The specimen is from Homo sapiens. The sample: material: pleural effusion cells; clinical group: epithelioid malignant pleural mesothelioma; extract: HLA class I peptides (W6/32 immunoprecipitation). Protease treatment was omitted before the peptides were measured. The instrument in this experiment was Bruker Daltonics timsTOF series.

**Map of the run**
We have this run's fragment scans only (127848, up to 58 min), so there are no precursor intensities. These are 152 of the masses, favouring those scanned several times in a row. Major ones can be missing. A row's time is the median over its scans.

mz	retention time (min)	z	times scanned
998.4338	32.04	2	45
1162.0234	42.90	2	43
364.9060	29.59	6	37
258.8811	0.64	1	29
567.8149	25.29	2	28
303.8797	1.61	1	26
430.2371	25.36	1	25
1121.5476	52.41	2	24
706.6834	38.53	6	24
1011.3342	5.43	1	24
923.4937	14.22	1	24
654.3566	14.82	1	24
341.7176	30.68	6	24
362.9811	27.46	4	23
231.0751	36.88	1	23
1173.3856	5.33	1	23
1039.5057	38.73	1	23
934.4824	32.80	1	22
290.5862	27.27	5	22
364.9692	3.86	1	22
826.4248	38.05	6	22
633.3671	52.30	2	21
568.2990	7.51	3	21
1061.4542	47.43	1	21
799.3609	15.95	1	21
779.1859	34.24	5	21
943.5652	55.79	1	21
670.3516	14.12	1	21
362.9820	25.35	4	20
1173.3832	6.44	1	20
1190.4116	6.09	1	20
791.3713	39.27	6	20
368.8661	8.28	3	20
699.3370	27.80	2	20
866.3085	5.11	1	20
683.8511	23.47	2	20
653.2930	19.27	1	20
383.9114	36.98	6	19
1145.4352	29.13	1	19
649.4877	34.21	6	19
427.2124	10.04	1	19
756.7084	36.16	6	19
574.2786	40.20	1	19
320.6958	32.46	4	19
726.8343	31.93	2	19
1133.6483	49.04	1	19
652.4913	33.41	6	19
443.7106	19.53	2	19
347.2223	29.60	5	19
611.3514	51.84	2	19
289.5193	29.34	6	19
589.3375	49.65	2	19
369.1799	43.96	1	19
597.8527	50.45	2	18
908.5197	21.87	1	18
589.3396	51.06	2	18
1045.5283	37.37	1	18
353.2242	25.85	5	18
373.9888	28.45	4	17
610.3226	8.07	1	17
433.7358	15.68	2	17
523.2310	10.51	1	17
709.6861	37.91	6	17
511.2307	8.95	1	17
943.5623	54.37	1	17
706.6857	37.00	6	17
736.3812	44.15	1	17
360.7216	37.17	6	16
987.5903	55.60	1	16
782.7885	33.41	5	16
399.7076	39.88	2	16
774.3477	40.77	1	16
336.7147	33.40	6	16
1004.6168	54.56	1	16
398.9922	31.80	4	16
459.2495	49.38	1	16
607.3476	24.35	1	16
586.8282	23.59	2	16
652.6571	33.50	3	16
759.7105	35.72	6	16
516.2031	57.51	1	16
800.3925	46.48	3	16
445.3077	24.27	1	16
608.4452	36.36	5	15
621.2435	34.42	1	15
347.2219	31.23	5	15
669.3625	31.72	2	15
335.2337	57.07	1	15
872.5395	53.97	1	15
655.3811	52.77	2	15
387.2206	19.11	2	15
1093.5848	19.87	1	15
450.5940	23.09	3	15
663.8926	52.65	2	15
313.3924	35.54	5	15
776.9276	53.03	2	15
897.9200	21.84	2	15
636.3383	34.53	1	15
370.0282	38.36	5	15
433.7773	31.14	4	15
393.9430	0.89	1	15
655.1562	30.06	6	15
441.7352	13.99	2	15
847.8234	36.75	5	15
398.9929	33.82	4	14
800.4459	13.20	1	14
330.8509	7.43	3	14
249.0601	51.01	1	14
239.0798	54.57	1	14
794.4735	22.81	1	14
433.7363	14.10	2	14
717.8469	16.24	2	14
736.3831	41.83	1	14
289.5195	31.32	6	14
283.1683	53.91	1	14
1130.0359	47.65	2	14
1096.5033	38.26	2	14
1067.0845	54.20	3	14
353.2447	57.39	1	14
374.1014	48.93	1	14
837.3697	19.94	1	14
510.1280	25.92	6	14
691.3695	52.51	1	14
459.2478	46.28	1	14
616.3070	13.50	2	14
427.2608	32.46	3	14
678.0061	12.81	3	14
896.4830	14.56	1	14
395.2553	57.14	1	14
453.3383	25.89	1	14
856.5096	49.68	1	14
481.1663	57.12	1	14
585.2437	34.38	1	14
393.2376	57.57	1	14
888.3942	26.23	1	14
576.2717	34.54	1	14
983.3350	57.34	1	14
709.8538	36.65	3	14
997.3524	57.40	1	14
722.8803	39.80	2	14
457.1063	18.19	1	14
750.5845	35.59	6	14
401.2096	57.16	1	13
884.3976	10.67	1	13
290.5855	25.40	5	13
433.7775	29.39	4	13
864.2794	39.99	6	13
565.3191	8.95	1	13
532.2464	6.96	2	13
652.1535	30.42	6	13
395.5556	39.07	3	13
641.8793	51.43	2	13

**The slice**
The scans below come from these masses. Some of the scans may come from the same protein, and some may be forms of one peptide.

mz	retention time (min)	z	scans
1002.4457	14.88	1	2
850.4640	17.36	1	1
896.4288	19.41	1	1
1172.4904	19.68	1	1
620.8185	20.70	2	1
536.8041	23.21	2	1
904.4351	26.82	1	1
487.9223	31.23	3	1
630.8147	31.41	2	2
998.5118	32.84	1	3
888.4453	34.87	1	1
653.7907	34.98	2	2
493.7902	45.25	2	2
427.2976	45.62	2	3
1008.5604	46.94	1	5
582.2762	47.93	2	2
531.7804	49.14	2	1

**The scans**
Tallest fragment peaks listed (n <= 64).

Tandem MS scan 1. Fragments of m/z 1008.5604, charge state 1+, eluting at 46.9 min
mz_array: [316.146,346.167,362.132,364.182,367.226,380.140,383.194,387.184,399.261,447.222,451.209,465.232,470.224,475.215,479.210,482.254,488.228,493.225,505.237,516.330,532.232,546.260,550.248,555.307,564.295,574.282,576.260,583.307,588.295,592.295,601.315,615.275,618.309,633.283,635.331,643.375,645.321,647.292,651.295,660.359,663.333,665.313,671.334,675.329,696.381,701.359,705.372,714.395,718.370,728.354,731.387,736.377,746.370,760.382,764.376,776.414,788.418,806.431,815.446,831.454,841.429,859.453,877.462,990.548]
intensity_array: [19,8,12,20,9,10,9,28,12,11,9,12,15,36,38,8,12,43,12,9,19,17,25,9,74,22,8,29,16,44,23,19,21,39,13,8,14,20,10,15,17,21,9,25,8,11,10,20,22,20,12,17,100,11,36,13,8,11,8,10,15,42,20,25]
Putative IDs:
  IYSEVATLI	0.99
Labelled peaks: y5 = 516.330; b3 = 364.182; b4 = 493.225; b5 = 592.295; b6 = 663.333; b7 = 764.376; b8 = 877.462; y4-H2O = 399.261; y7-H2O = 714.395; b4-H2O = 475.215; b5-H2O = 574.282; b6-H2O = 645.321; b7-H2O = 746.370; b8-H2O = 859.453; a4 = 465.232; a5 = 564.295; a6 = 635.331; a7 = 736.377; precursor-H2O = 990.548; int SEV = 316.146; int YSE-H2O = 362.132; int YSE = 380.140; int SEVA = 387.184; int YSEV = 479.210

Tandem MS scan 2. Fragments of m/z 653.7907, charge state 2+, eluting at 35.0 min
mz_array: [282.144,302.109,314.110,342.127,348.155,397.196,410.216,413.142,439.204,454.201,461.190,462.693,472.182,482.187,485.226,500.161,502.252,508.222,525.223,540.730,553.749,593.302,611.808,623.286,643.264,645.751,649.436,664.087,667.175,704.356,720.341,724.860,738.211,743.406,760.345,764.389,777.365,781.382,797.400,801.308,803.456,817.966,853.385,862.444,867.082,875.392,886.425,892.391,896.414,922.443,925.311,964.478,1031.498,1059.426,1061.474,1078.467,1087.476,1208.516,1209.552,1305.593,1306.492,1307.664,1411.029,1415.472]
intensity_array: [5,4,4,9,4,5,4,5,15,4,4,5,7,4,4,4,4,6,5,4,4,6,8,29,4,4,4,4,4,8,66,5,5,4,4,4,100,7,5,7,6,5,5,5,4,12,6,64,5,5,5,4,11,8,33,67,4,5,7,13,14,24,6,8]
Putative IDs:
  VEWDGPPSPHW	0.99
Labelled peaks: y3 = 439.204; y5 = 623.286; y6 = 720.341; y7 = 777.365; y8 = 892.391; y9 = 1078.467; y4-H2O = 508.222; int PPS = 282.144; int WD = 302.109

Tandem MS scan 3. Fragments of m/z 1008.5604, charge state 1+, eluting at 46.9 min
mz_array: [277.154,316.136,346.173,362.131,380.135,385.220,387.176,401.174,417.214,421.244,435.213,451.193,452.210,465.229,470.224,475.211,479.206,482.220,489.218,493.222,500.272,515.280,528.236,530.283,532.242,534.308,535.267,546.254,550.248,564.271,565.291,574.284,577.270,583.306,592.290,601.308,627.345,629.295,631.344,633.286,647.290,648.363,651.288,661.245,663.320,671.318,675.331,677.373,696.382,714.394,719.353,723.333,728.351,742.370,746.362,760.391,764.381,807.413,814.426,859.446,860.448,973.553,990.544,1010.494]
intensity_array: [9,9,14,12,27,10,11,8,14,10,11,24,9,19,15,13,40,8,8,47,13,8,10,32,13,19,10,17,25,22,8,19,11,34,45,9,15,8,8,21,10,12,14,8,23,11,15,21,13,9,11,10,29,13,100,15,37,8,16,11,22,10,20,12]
Same precursor as scan 1 and at about the same time. Recurring here: that scan's b4, b5, b6 and b7.
Putative IDs:
  IYSEVATLI	0.99
Labelled peaks: b2 = 277.154; b4 = 493.222; b5 = 592.290; b6 = 663.320; b7 = 764.381; y6-H2O = 627.345; y7-H2O = 714.394; b4-H2O = 475.211; b5-H2O = 574.284; b7-H2O = 746.362; b8-H2O = 859.446; a4 = 465.229; precursor-H2O = 990.544; int YSE-H2O = 362.131; int YSE = 380.135; int SEVA = 387.176; int YSEV = 479.206

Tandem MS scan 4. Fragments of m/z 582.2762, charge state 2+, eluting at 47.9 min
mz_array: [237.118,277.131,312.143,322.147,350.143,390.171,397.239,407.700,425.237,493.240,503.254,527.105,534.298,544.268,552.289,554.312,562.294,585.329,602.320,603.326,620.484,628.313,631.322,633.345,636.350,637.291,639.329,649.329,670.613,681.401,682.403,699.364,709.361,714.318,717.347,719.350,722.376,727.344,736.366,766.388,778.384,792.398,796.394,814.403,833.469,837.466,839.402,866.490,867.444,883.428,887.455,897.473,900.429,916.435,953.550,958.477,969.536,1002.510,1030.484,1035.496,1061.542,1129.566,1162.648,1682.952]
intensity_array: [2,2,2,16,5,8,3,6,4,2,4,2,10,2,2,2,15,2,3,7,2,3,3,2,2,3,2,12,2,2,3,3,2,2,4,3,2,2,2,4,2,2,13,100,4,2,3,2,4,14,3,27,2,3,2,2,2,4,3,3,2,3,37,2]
Putative IDs:
  YWPDVIHSF	0.99
Labelled peaks: y3 = 390.171; y4 = 503.254; y5 = 602.320; y6 = 717.347; y7 = 814.403; y7²⁺ = 407.700; b2 = 350.143; y7-H2O = 796.394; a2 = 322.147; int PDVI = 425.237; int PDVIH = 562.294; int PDVIHS = 649.329
Another precursor seems to contribute: TYTDRVFFL (2+, m/z 581.30): b5 = 637.291; y5 = 681.401; b7 = 883.428; y7 = 897.473; b8 = 1030.484

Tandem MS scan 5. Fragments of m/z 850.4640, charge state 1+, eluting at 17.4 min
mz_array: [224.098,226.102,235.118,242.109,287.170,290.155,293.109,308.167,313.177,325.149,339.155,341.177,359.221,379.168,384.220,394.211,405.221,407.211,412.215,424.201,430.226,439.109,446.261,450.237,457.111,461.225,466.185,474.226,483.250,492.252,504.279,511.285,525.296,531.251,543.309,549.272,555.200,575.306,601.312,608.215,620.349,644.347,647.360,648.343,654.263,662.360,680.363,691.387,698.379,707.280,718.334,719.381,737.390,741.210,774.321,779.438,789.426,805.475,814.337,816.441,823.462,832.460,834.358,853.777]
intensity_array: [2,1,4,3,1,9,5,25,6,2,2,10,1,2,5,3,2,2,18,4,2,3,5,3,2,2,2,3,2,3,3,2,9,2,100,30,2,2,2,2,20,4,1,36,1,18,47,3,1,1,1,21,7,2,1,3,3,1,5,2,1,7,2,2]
Putative IDs:
  AVHPSGVAL	0.99
Labelled peaks: y4 = 359.221; y5 = 446.261; y6 = 543.309; y7 = 680.363; y8 = 779.438; b3 = 308.167; b4 = 405.221; b5 = 492.252; b6 = 549.272; b7 = 648.343; b8 = 719.381; y6-H2O = 525.296; y7-H2O = 662.360; b6-H2O = 531.251; a7 = 620.349; a8 = 691.387; precursor-H2O = 832.460; int PSG-H2O = 224.098; int HP = 235.118; int PSG = 242.109; int PSGV = 341.177; int HPSG = 379.168; int PSGVA = 412.215

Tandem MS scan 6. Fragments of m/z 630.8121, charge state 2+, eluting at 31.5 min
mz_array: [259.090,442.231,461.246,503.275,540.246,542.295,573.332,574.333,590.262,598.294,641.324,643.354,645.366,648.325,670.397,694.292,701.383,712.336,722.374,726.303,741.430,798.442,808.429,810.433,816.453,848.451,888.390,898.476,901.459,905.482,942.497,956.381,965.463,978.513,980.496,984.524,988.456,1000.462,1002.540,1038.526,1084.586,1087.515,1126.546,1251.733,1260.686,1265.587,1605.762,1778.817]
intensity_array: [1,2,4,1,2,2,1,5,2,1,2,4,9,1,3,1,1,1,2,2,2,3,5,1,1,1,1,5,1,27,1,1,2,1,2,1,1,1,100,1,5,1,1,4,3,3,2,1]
Putative IDs:
  EEPPYAIKAGW	0.99
Labelled peaks: y4 = 461.246; y5 = 574.333; y6 = 645.366; y7 = 808.429; y8 = 905.482; y9 = 1002.540; b2 = 259.090; b10-H2O = 1038.526; int PPYAI = 542.295; int PYAIK = 573.332; int PPYAIK = 670.397

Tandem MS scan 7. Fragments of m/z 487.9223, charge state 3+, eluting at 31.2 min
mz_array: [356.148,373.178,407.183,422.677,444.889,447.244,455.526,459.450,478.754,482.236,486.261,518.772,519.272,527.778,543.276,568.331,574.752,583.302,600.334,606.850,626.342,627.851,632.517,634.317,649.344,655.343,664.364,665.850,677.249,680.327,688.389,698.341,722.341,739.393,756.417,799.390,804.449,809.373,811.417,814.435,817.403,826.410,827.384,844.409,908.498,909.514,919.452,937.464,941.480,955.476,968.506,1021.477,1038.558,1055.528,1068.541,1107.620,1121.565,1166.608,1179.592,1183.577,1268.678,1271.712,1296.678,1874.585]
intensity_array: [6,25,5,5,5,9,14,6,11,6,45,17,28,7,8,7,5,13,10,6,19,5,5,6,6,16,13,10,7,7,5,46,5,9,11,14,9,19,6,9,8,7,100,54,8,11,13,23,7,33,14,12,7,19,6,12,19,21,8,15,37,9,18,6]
Putative IDs:
  SERLPDEKVELF	0.99
Labelled peaks: b3 = 373.178; b4 = 486.261; b5 = 583.302; b6 = 698.341; b7 = 827.384; b8 = 955.476; b9²⁺ = 527.778; b10 = 1183.577; b11 = 1296.678; b3-NH3 = 356.148; b6-H2O = 680.327; b7-H2O = 809.373; b8-H2O = 937.464; b9-H2O²⁺ = 518.772; b9-NH3²⁺ = 519.272; a7 = 799.390; a11 = 1268.678; precursor-NH3³⁺ = 482.236

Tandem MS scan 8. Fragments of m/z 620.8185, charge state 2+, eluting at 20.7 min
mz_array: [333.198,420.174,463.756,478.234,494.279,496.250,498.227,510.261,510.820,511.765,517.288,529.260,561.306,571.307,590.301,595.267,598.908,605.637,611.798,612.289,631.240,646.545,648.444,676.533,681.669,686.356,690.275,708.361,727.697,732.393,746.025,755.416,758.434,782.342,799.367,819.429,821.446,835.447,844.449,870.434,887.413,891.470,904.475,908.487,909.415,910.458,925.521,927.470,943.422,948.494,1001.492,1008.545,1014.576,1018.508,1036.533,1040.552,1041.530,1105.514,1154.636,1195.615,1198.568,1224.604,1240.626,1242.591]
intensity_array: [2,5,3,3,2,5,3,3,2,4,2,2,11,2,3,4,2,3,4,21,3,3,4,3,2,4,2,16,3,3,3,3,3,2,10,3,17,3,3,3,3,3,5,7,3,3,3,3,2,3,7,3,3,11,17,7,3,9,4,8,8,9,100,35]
Putative IDs:
  AELKHELSQW	0.99
Labelled peaks: y3 = 420.174; y6 = 799.367; y7 = 927.470; y8 = 1040.552; b6 = 708.361; b7 = 821.446; b8 = 908.487; b9 = 1036.533; y6-NH3 = 782.342; y7-NH3 = 910.458; y8-H2O²⁺ = 511.765; b5-H2O = 561.306; b8-NH3 = 891.470; b9-H2O = 1018.508; b9-NH3²⁺ = 510.261; a9 = 1008.545; precursor-H2O²⁺ = 611.798; precursor-NH3²⁺ = 612.289; precursor = 1240.626

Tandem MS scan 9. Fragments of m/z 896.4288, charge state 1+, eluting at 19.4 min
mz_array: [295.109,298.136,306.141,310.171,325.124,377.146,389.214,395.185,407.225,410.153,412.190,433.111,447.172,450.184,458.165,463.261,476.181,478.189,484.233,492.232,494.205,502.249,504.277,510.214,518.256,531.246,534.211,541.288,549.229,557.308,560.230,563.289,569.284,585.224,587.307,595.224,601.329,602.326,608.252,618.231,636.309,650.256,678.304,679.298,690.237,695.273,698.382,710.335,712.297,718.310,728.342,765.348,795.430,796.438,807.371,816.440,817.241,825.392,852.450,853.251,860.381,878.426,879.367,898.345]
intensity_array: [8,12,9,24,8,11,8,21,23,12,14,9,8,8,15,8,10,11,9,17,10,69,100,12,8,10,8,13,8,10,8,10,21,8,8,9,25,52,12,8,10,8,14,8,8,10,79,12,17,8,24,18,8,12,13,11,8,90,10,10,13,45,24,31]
Putative IDs:
  APPEPADSL	0.99
Labelled peaks: y5 = 502.249; y7 = 728.342; y8 = 825.392; b4 = 395.185; b5 = 492.232; b6 = 563.289; b7 = 678.304; b8 = 765.348; y5-H2O = 484.233; y7-H2O = 710.335; y8-H2O = 807.371; precursor-H2O = 878.426; int EPA = 298.136; int PEPAD = 510.214; b7 iso1 = 679.298

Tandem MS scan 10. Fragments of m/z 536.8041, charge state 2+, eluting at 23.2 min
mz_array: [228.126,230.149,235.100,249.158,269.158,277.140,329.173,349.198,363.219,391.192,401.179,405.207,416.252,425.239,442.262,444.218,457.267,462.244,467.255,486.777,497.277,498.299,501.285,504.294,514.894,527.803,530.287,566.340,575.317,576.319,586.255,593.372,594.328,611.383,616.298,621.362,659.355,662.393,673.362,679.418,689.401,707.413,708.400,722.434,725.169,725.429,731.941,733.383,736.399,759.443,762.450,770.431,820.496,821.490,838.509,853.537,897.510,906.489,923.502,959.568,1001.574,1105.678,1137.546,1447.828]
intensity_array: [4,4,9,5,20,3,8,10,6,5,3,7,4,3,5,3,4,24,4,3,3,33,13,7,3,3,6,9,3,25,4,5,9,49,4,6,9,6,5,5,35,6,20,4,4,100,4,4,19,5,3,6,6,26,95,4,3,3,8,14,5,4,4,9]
Putative IDs:
  AYLNITKHL	0.99
Labelled peaks: y2 = 269.158; y4 = 498.299; y5 = 611.383; y6 = 725.429; y6²⁺ = 363.219; y7 = 838.509; y8 = 1001.574; y8²⁺ = 501.285; b2 = 235.100; b5 = 575.317; y5-H2O = 593.372; y6-H2O = 707.413; y6-NH3 = 708.400; y7-H2O = 820.496; y7-NH3 = 821.490; b4-H2O = 444.218; b8-H2O = 923.502; precursor-H2O²⁺ = 527.803; int TK = 230.149; int YLN = 391.192; int LNIT = 442.262; int NITK = 457.267

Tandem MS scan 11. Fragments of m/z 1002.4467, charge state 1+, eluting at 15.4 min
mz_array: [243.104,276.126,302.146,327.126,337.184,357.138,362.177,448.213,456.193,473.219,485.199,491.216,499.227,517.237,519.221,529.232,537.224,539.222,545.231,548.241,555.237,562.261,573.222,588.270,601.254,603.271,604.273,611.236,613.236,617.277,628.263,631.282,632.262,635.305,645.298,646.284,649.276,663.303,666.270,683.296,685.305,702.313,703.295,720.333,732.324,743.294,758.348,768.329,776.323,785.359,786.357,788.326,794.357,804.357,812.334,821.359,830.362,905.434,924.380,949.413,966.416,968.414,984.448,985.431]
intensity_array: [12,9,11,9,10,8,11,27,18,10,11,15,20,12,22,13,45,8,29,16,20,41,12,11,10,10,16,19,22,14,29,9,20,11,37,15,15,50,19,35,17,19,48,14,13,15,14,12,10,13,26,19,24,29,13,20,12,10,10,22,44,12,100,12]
Putative IDs:
  ATFQNTGTY	0.99
Labelled peaks: y5 = 555.237; y6 = 683.296; y7 = 830.362; b4 = 448.213; b5 = 562.261; b6 = 663.303; b7 = 720.333; b8 = 821.359; y5-H2O = 537.224; y6-NH3 = 666.270; y7-H2O = 812.334; b5-NH3 = 545.231; b6-H2O = 645.298; b6-NH3 = 646.284; b7-H2O = 702.313; b7-NH3 = 703.295; b8-NH3 = 804.357; a6 = 635.305; precursor-H2O = 984.448; precursor-NH3 = 985.431; int QN = 243.104; int TFQN = 491.216

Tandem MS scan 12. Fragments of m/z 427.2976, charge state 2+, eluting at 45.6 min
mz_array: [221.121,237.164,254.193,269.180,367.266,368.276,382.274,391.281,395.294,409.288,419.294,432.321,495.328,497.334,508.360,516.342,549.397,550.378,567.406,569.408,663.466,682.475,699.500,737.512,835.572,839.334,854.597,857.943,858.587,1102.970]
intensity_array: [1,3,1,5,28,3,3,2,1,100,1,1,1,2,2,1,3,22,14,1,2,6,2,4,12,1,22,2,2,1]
Putative IDs: unknown

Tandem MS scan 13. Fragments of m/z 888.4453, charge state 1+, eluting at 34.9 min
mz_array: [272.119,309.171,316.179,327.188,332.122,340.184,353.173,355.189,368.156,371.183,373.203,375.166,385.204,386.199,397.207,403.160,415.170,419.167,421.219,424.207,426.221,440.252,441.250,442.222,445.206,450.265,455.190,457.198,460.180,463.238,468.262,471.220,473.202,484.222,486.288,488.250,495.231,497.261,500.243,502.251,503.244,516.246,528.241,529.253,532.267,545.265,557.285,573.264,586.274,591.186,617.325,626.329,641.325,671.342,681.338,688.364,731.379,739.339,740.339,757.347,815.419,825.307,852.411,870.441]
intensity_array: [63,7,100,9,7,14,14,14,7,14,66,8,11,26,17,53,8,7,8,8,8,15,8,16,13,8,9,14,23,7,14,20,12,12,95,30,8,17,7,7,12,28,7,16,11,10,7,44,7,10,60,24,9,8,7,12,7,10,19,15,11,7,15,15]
Putative IDs:
  AEAMLGPSL	0.99
Labelled peaks: y3 = 316.179; y4 = 373.203; y5 = 486.288; y6 = 617.325; y7 = 688.364; b3 = 272.119; b4 = 403.160; b5 = 516.246; b6 = 573.264; b8 = 757.347; y4-H2O = 355.189; b8-H2O = 739.339; a4 = 375.166; a5 = 488.250; a6 = 545.265; precursor-H2O = 870.441; int EAM = 332.122; int EAML = 445.206

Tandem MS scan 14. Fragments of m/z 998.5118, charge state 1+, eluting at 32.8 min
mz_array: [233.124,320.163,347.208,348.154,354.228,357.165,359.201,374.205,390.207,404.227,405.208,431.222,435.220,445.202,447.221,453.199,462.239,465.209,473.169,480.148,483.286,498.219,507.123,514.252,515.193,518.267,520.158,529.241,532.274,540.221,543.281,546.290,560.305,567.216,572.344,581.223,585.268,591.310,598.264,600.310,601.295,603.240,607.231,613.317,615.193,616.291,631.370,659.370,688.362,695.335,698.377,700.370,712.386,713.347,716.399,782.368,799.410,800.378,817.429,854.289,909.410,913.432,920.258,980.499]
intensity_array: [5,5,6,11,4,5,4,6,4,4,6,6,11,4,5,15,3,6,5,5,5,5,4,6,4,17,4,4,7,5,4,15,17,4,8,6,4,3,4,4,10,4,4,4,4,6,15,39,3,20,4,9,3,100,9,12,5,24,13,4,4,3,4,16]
Putative IDs:
  VVSPYLGTY	0.99
Labelled peaks: y5 = 616.291; y6 = 713.347; y7 = 800.378; b5 = 546.290; b6 = 659.370; b7 = 716.399; b8 = 817.429; y4-H2O = 435.220; y6-H2O = 695.335; y7-H2O = 782.368; b7-H2O = 698.377; a6 = 631.370; precursor-H2O = 980.499; int SPY = 348.154; int PYL = 374.205; int PYLG = 431.222; int VSPY = 447.221; int PYLGT = 532.274

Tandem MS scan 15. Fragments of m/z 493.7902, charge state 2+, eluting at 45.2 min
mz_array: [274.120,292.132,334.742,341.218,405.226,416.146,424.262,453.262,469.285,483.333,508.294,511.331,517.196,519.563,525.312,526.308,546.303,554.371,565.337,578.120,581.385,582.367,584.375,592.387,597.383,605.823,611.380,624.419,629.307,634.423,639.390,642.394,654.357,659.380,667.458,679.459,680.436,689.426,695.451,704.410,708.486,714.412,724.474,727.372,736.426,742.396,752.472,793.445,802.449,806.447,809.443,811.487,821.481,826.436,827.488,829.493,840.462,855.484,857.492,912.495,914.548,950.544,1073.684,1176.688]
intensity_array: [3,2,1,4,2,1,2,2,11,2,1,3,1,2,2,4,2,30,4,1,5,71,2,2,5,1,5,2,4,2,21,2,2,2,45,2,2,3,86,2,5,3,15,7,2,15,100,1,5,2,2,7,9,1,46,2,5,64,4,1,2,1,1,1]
Putative IDs:
  ALRGALLGCL	0.99
Labelled peaks: y3 = 292.132; y8 = 802.449; b3 = 341.218; b5 = 469.285; b6 = 582.367; b7 = 695.451; b8 = 752.472; b9 = 855.484; y3-H2O = 274.120; b6-NH3 = 565.337; a6 = 554.371; a7 = 667.458; a8 = 724.474; a9 = 827.488

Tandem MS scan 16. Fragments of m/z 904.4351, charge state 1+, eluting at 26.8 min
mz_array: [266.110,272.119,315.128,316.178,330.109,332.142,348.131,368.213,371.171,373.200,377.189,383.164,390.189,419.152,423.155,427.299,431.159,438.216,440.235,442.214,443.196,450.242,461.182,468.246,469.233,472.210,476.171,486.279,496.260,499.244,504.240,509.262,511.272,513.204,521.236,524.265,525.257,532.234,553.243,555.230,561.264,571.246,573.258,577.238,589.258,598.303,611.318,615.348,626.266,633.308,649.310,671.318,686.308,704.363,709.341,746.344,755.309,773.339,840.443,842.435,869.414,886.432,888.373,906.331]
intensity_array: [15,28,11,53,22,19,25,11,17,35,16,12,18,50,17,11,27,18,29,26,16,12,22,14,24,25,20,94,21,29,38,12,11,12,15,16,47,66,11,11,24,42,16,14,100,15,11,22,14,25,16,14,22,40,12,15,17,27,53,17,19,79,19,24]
Against scan 13, this peptide measures about 15.99 Da heavier. Shared peaks include that scan's b3, y3, y4 and y5. Moved by the same mass: that scan's b4 to 419.152, b5 to 532.234, b6 to 589.258, b8 to 773.339, y6 to 633.308.
Putative IDs:
  AEAM(ox)LGPSL	0.99
Labelled peaks: y3 = 316.178; y4 = 373.200; y5 = 486.279; y6 = 633.308; y7 = 704.363; b3 = 272.119; b4 = 419.152; b5 = 532.234; b6 = 589.258; b7 = 686.308; b8 = 773.339; b6-CH4SO = 525.257; b6-H2O = 571.246; b8-CH4SO = 709.341; b8-H2O = 755.309; a5 = 504.240; a6 = 561.264; precursor-CH4SO = 840.443; precursor-H2O = 886.432

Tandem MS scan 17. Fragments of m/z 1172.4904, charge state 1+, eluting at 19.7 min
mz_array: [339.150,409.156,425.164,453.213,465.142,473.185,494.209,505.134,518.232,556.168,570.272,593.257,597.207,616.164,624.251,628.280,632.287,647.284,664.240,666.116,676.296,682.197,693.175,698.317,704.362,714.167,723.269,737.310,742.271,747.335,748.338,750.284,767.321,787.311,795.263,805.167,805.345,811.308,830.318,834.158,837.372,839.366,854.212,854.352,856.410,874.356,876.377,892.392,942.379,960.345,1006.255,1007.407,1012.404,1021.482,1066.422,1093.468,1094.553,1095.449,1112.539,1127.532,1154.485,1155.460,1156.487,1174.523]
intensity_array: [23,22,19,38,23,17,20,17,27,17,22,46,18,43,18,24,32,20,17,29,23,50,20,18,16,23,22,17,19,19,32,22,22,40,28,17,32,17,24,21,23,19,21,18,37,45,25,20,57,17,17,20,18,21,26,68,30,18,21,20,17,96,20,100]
Putative IDs:
  TEISSETGSDF	0.99
Labelled peaks: y4 = 425.164; y7 = 742.271; y9 = 942.379; b5 = 518.232; b6 = 647.284; b7 = 748.338; b8 = 805.345; b9 = 892.392; b10 = 1007.407; y8-H2O = 811.308; b8-H2O = 787.311; b9-H2O = 874.356; precursor-H2O = 1154.485; precursor-NH3 = 1155.460

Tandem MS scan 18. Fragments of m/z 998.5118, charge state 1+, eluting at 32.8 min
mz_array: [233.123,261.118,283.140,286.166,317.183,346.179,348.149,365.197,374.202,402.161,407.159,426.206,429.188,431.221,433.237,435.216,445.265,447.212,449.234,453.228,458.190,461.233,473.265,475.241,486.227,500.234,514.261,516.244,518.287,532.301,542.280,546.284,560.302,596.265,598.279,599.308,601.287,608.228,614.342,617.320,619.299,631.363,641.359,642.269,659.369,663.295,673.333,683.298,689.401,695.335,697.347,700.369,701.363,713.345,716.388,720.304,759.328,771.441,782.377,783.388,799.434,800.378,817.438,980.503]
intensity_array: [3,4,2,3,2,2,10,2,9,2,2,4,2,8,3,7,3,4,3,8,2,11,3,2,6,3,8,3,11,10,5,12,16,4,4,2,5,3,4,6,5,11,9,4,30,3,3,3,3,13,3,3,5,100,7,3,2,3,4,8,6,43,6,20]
Same precursor as scan 14 and at about the same time. Shared peaks include that scan's b5, b6, b7, b8, y6 and y7.
Putative IDs:
  VVSPYLGTY	0.99
Labelled peaks: y4 = 453.228; y6 = 713.345; y7 = 800.378; b3 = 286.166; b5 = 546.284; b6 = 659.369; b7 = 716.388; b8 = 817.438; y4-H2O = 435.216; y5-H2O = 598.279; y6-H2O = 695.335; y7-H2O = 782.377; b6-H2O = 641.359; b8-H2O = 799.434; a5 = 518.287; precursor-H2O = 980.503; int PY-CO = 233.123; int PY = 261.118; int SPY = 348.149; int PYL = 374.202; int PYLG = 431.221; int VSPY = 447.212; int SPYL = 461.233

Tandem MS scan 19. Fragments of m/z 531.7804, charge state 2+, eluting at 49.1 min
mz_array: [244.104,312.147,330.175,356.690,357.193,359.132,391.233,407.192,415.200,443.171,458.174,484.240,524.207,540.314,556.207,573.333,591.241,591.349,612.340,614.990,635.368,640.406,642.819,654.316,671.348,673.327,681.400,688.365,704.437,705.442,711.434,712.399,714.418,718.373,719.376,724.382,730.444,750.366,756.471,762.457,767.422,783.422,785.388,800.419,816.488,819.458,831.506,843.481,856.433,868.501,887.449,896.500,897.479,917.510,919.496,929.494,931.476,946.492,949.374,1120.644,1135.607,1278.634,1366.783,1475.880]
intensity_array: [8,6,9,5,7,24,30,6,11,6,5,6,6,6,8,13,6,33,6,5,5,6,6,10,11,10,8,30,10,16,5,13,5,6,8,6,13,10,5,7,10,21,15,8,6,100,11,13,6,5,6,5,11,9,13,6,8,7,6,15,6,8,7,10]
Putative IDs:
  GWDLTVKML	0.99
Labelled peaks: y3 = 391.233; y5 = 591.349; y6 = 704.437; y7 = 819.458; b2 = 244.104; b3 = 359.132; b7 = 800.419; b8 = 931.476; y5-H2O = 573.333; b6-H2O = 654.316; int WDL = 415.200

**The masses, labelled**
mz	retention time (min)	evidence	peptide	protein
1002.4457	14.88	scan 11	ATFQNTGTY	CSF1R
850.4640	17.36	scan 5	AVHPSGVAL	ISG15
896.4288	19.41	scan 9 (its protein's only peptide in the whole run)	APPEPADSL	HIP1 (rests on one peptide)
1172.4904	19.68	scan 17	TEISSETGSDF	PCM1
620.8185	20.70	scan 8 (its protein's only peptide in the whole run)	AELKHELSQW	MNT (rests on one peptide)
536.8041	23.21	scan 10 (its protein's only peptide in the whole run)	AYLNITKHL	POLK (rests on one peptide)
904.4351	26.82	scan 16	AEAM(ox)LGPSL	CSF1R
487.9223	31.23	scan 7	SERLPDEKVELF	PCM1
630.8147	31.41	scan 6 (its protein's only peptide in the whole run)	EEPPYAIKAGW	INTS6 (rests on one peptide)
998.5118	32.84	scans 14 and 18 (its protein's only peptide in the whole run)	VVSPYLGTY	PRR5 (rests on one peptide)
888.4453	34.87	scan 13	AEAMLGPSL	CSF1R
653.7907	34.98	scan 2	VEWDGPPSPHW	CSF1R
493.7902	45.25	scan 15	ALRGALLGCL	RNASET2
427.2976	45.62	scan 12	unlabelled	-
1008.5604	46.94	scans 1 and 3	IYSEVATLI	PCM1
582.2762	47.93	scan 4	YWPDVIHSF	RNASET2
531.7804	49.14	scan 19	GWDLTVKML	ISG15

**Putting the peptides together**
- Scans 1, 3, 7 and 17: 3 peptides of Pericentriolar material 1 protein (PCM1, Q15154). These scans cover residues 386-397, 1365-1375 and 1385-1393 of its 2024 residues.
- Scans 2, 11, 13 and 16: 3 peptides of Macrophage colony-stimulating factor 1 receptor (CSF1R, P07333). These scans cover residues 48-58, 74-82 and 679-687 of its 972 residues.
- Scans 4 and 15: 2 peptides of Ribonuclease T2 (RNASET2, O00584). These scans cover residues 5-14 and 96-104 of its 256 residues.
- Scans 5 and 19: 2 peptides of Ubiquitin-like protein ISG15 (ISG15, P05161). These scans cover residues 2-10 and 46-54 of its 165 residues.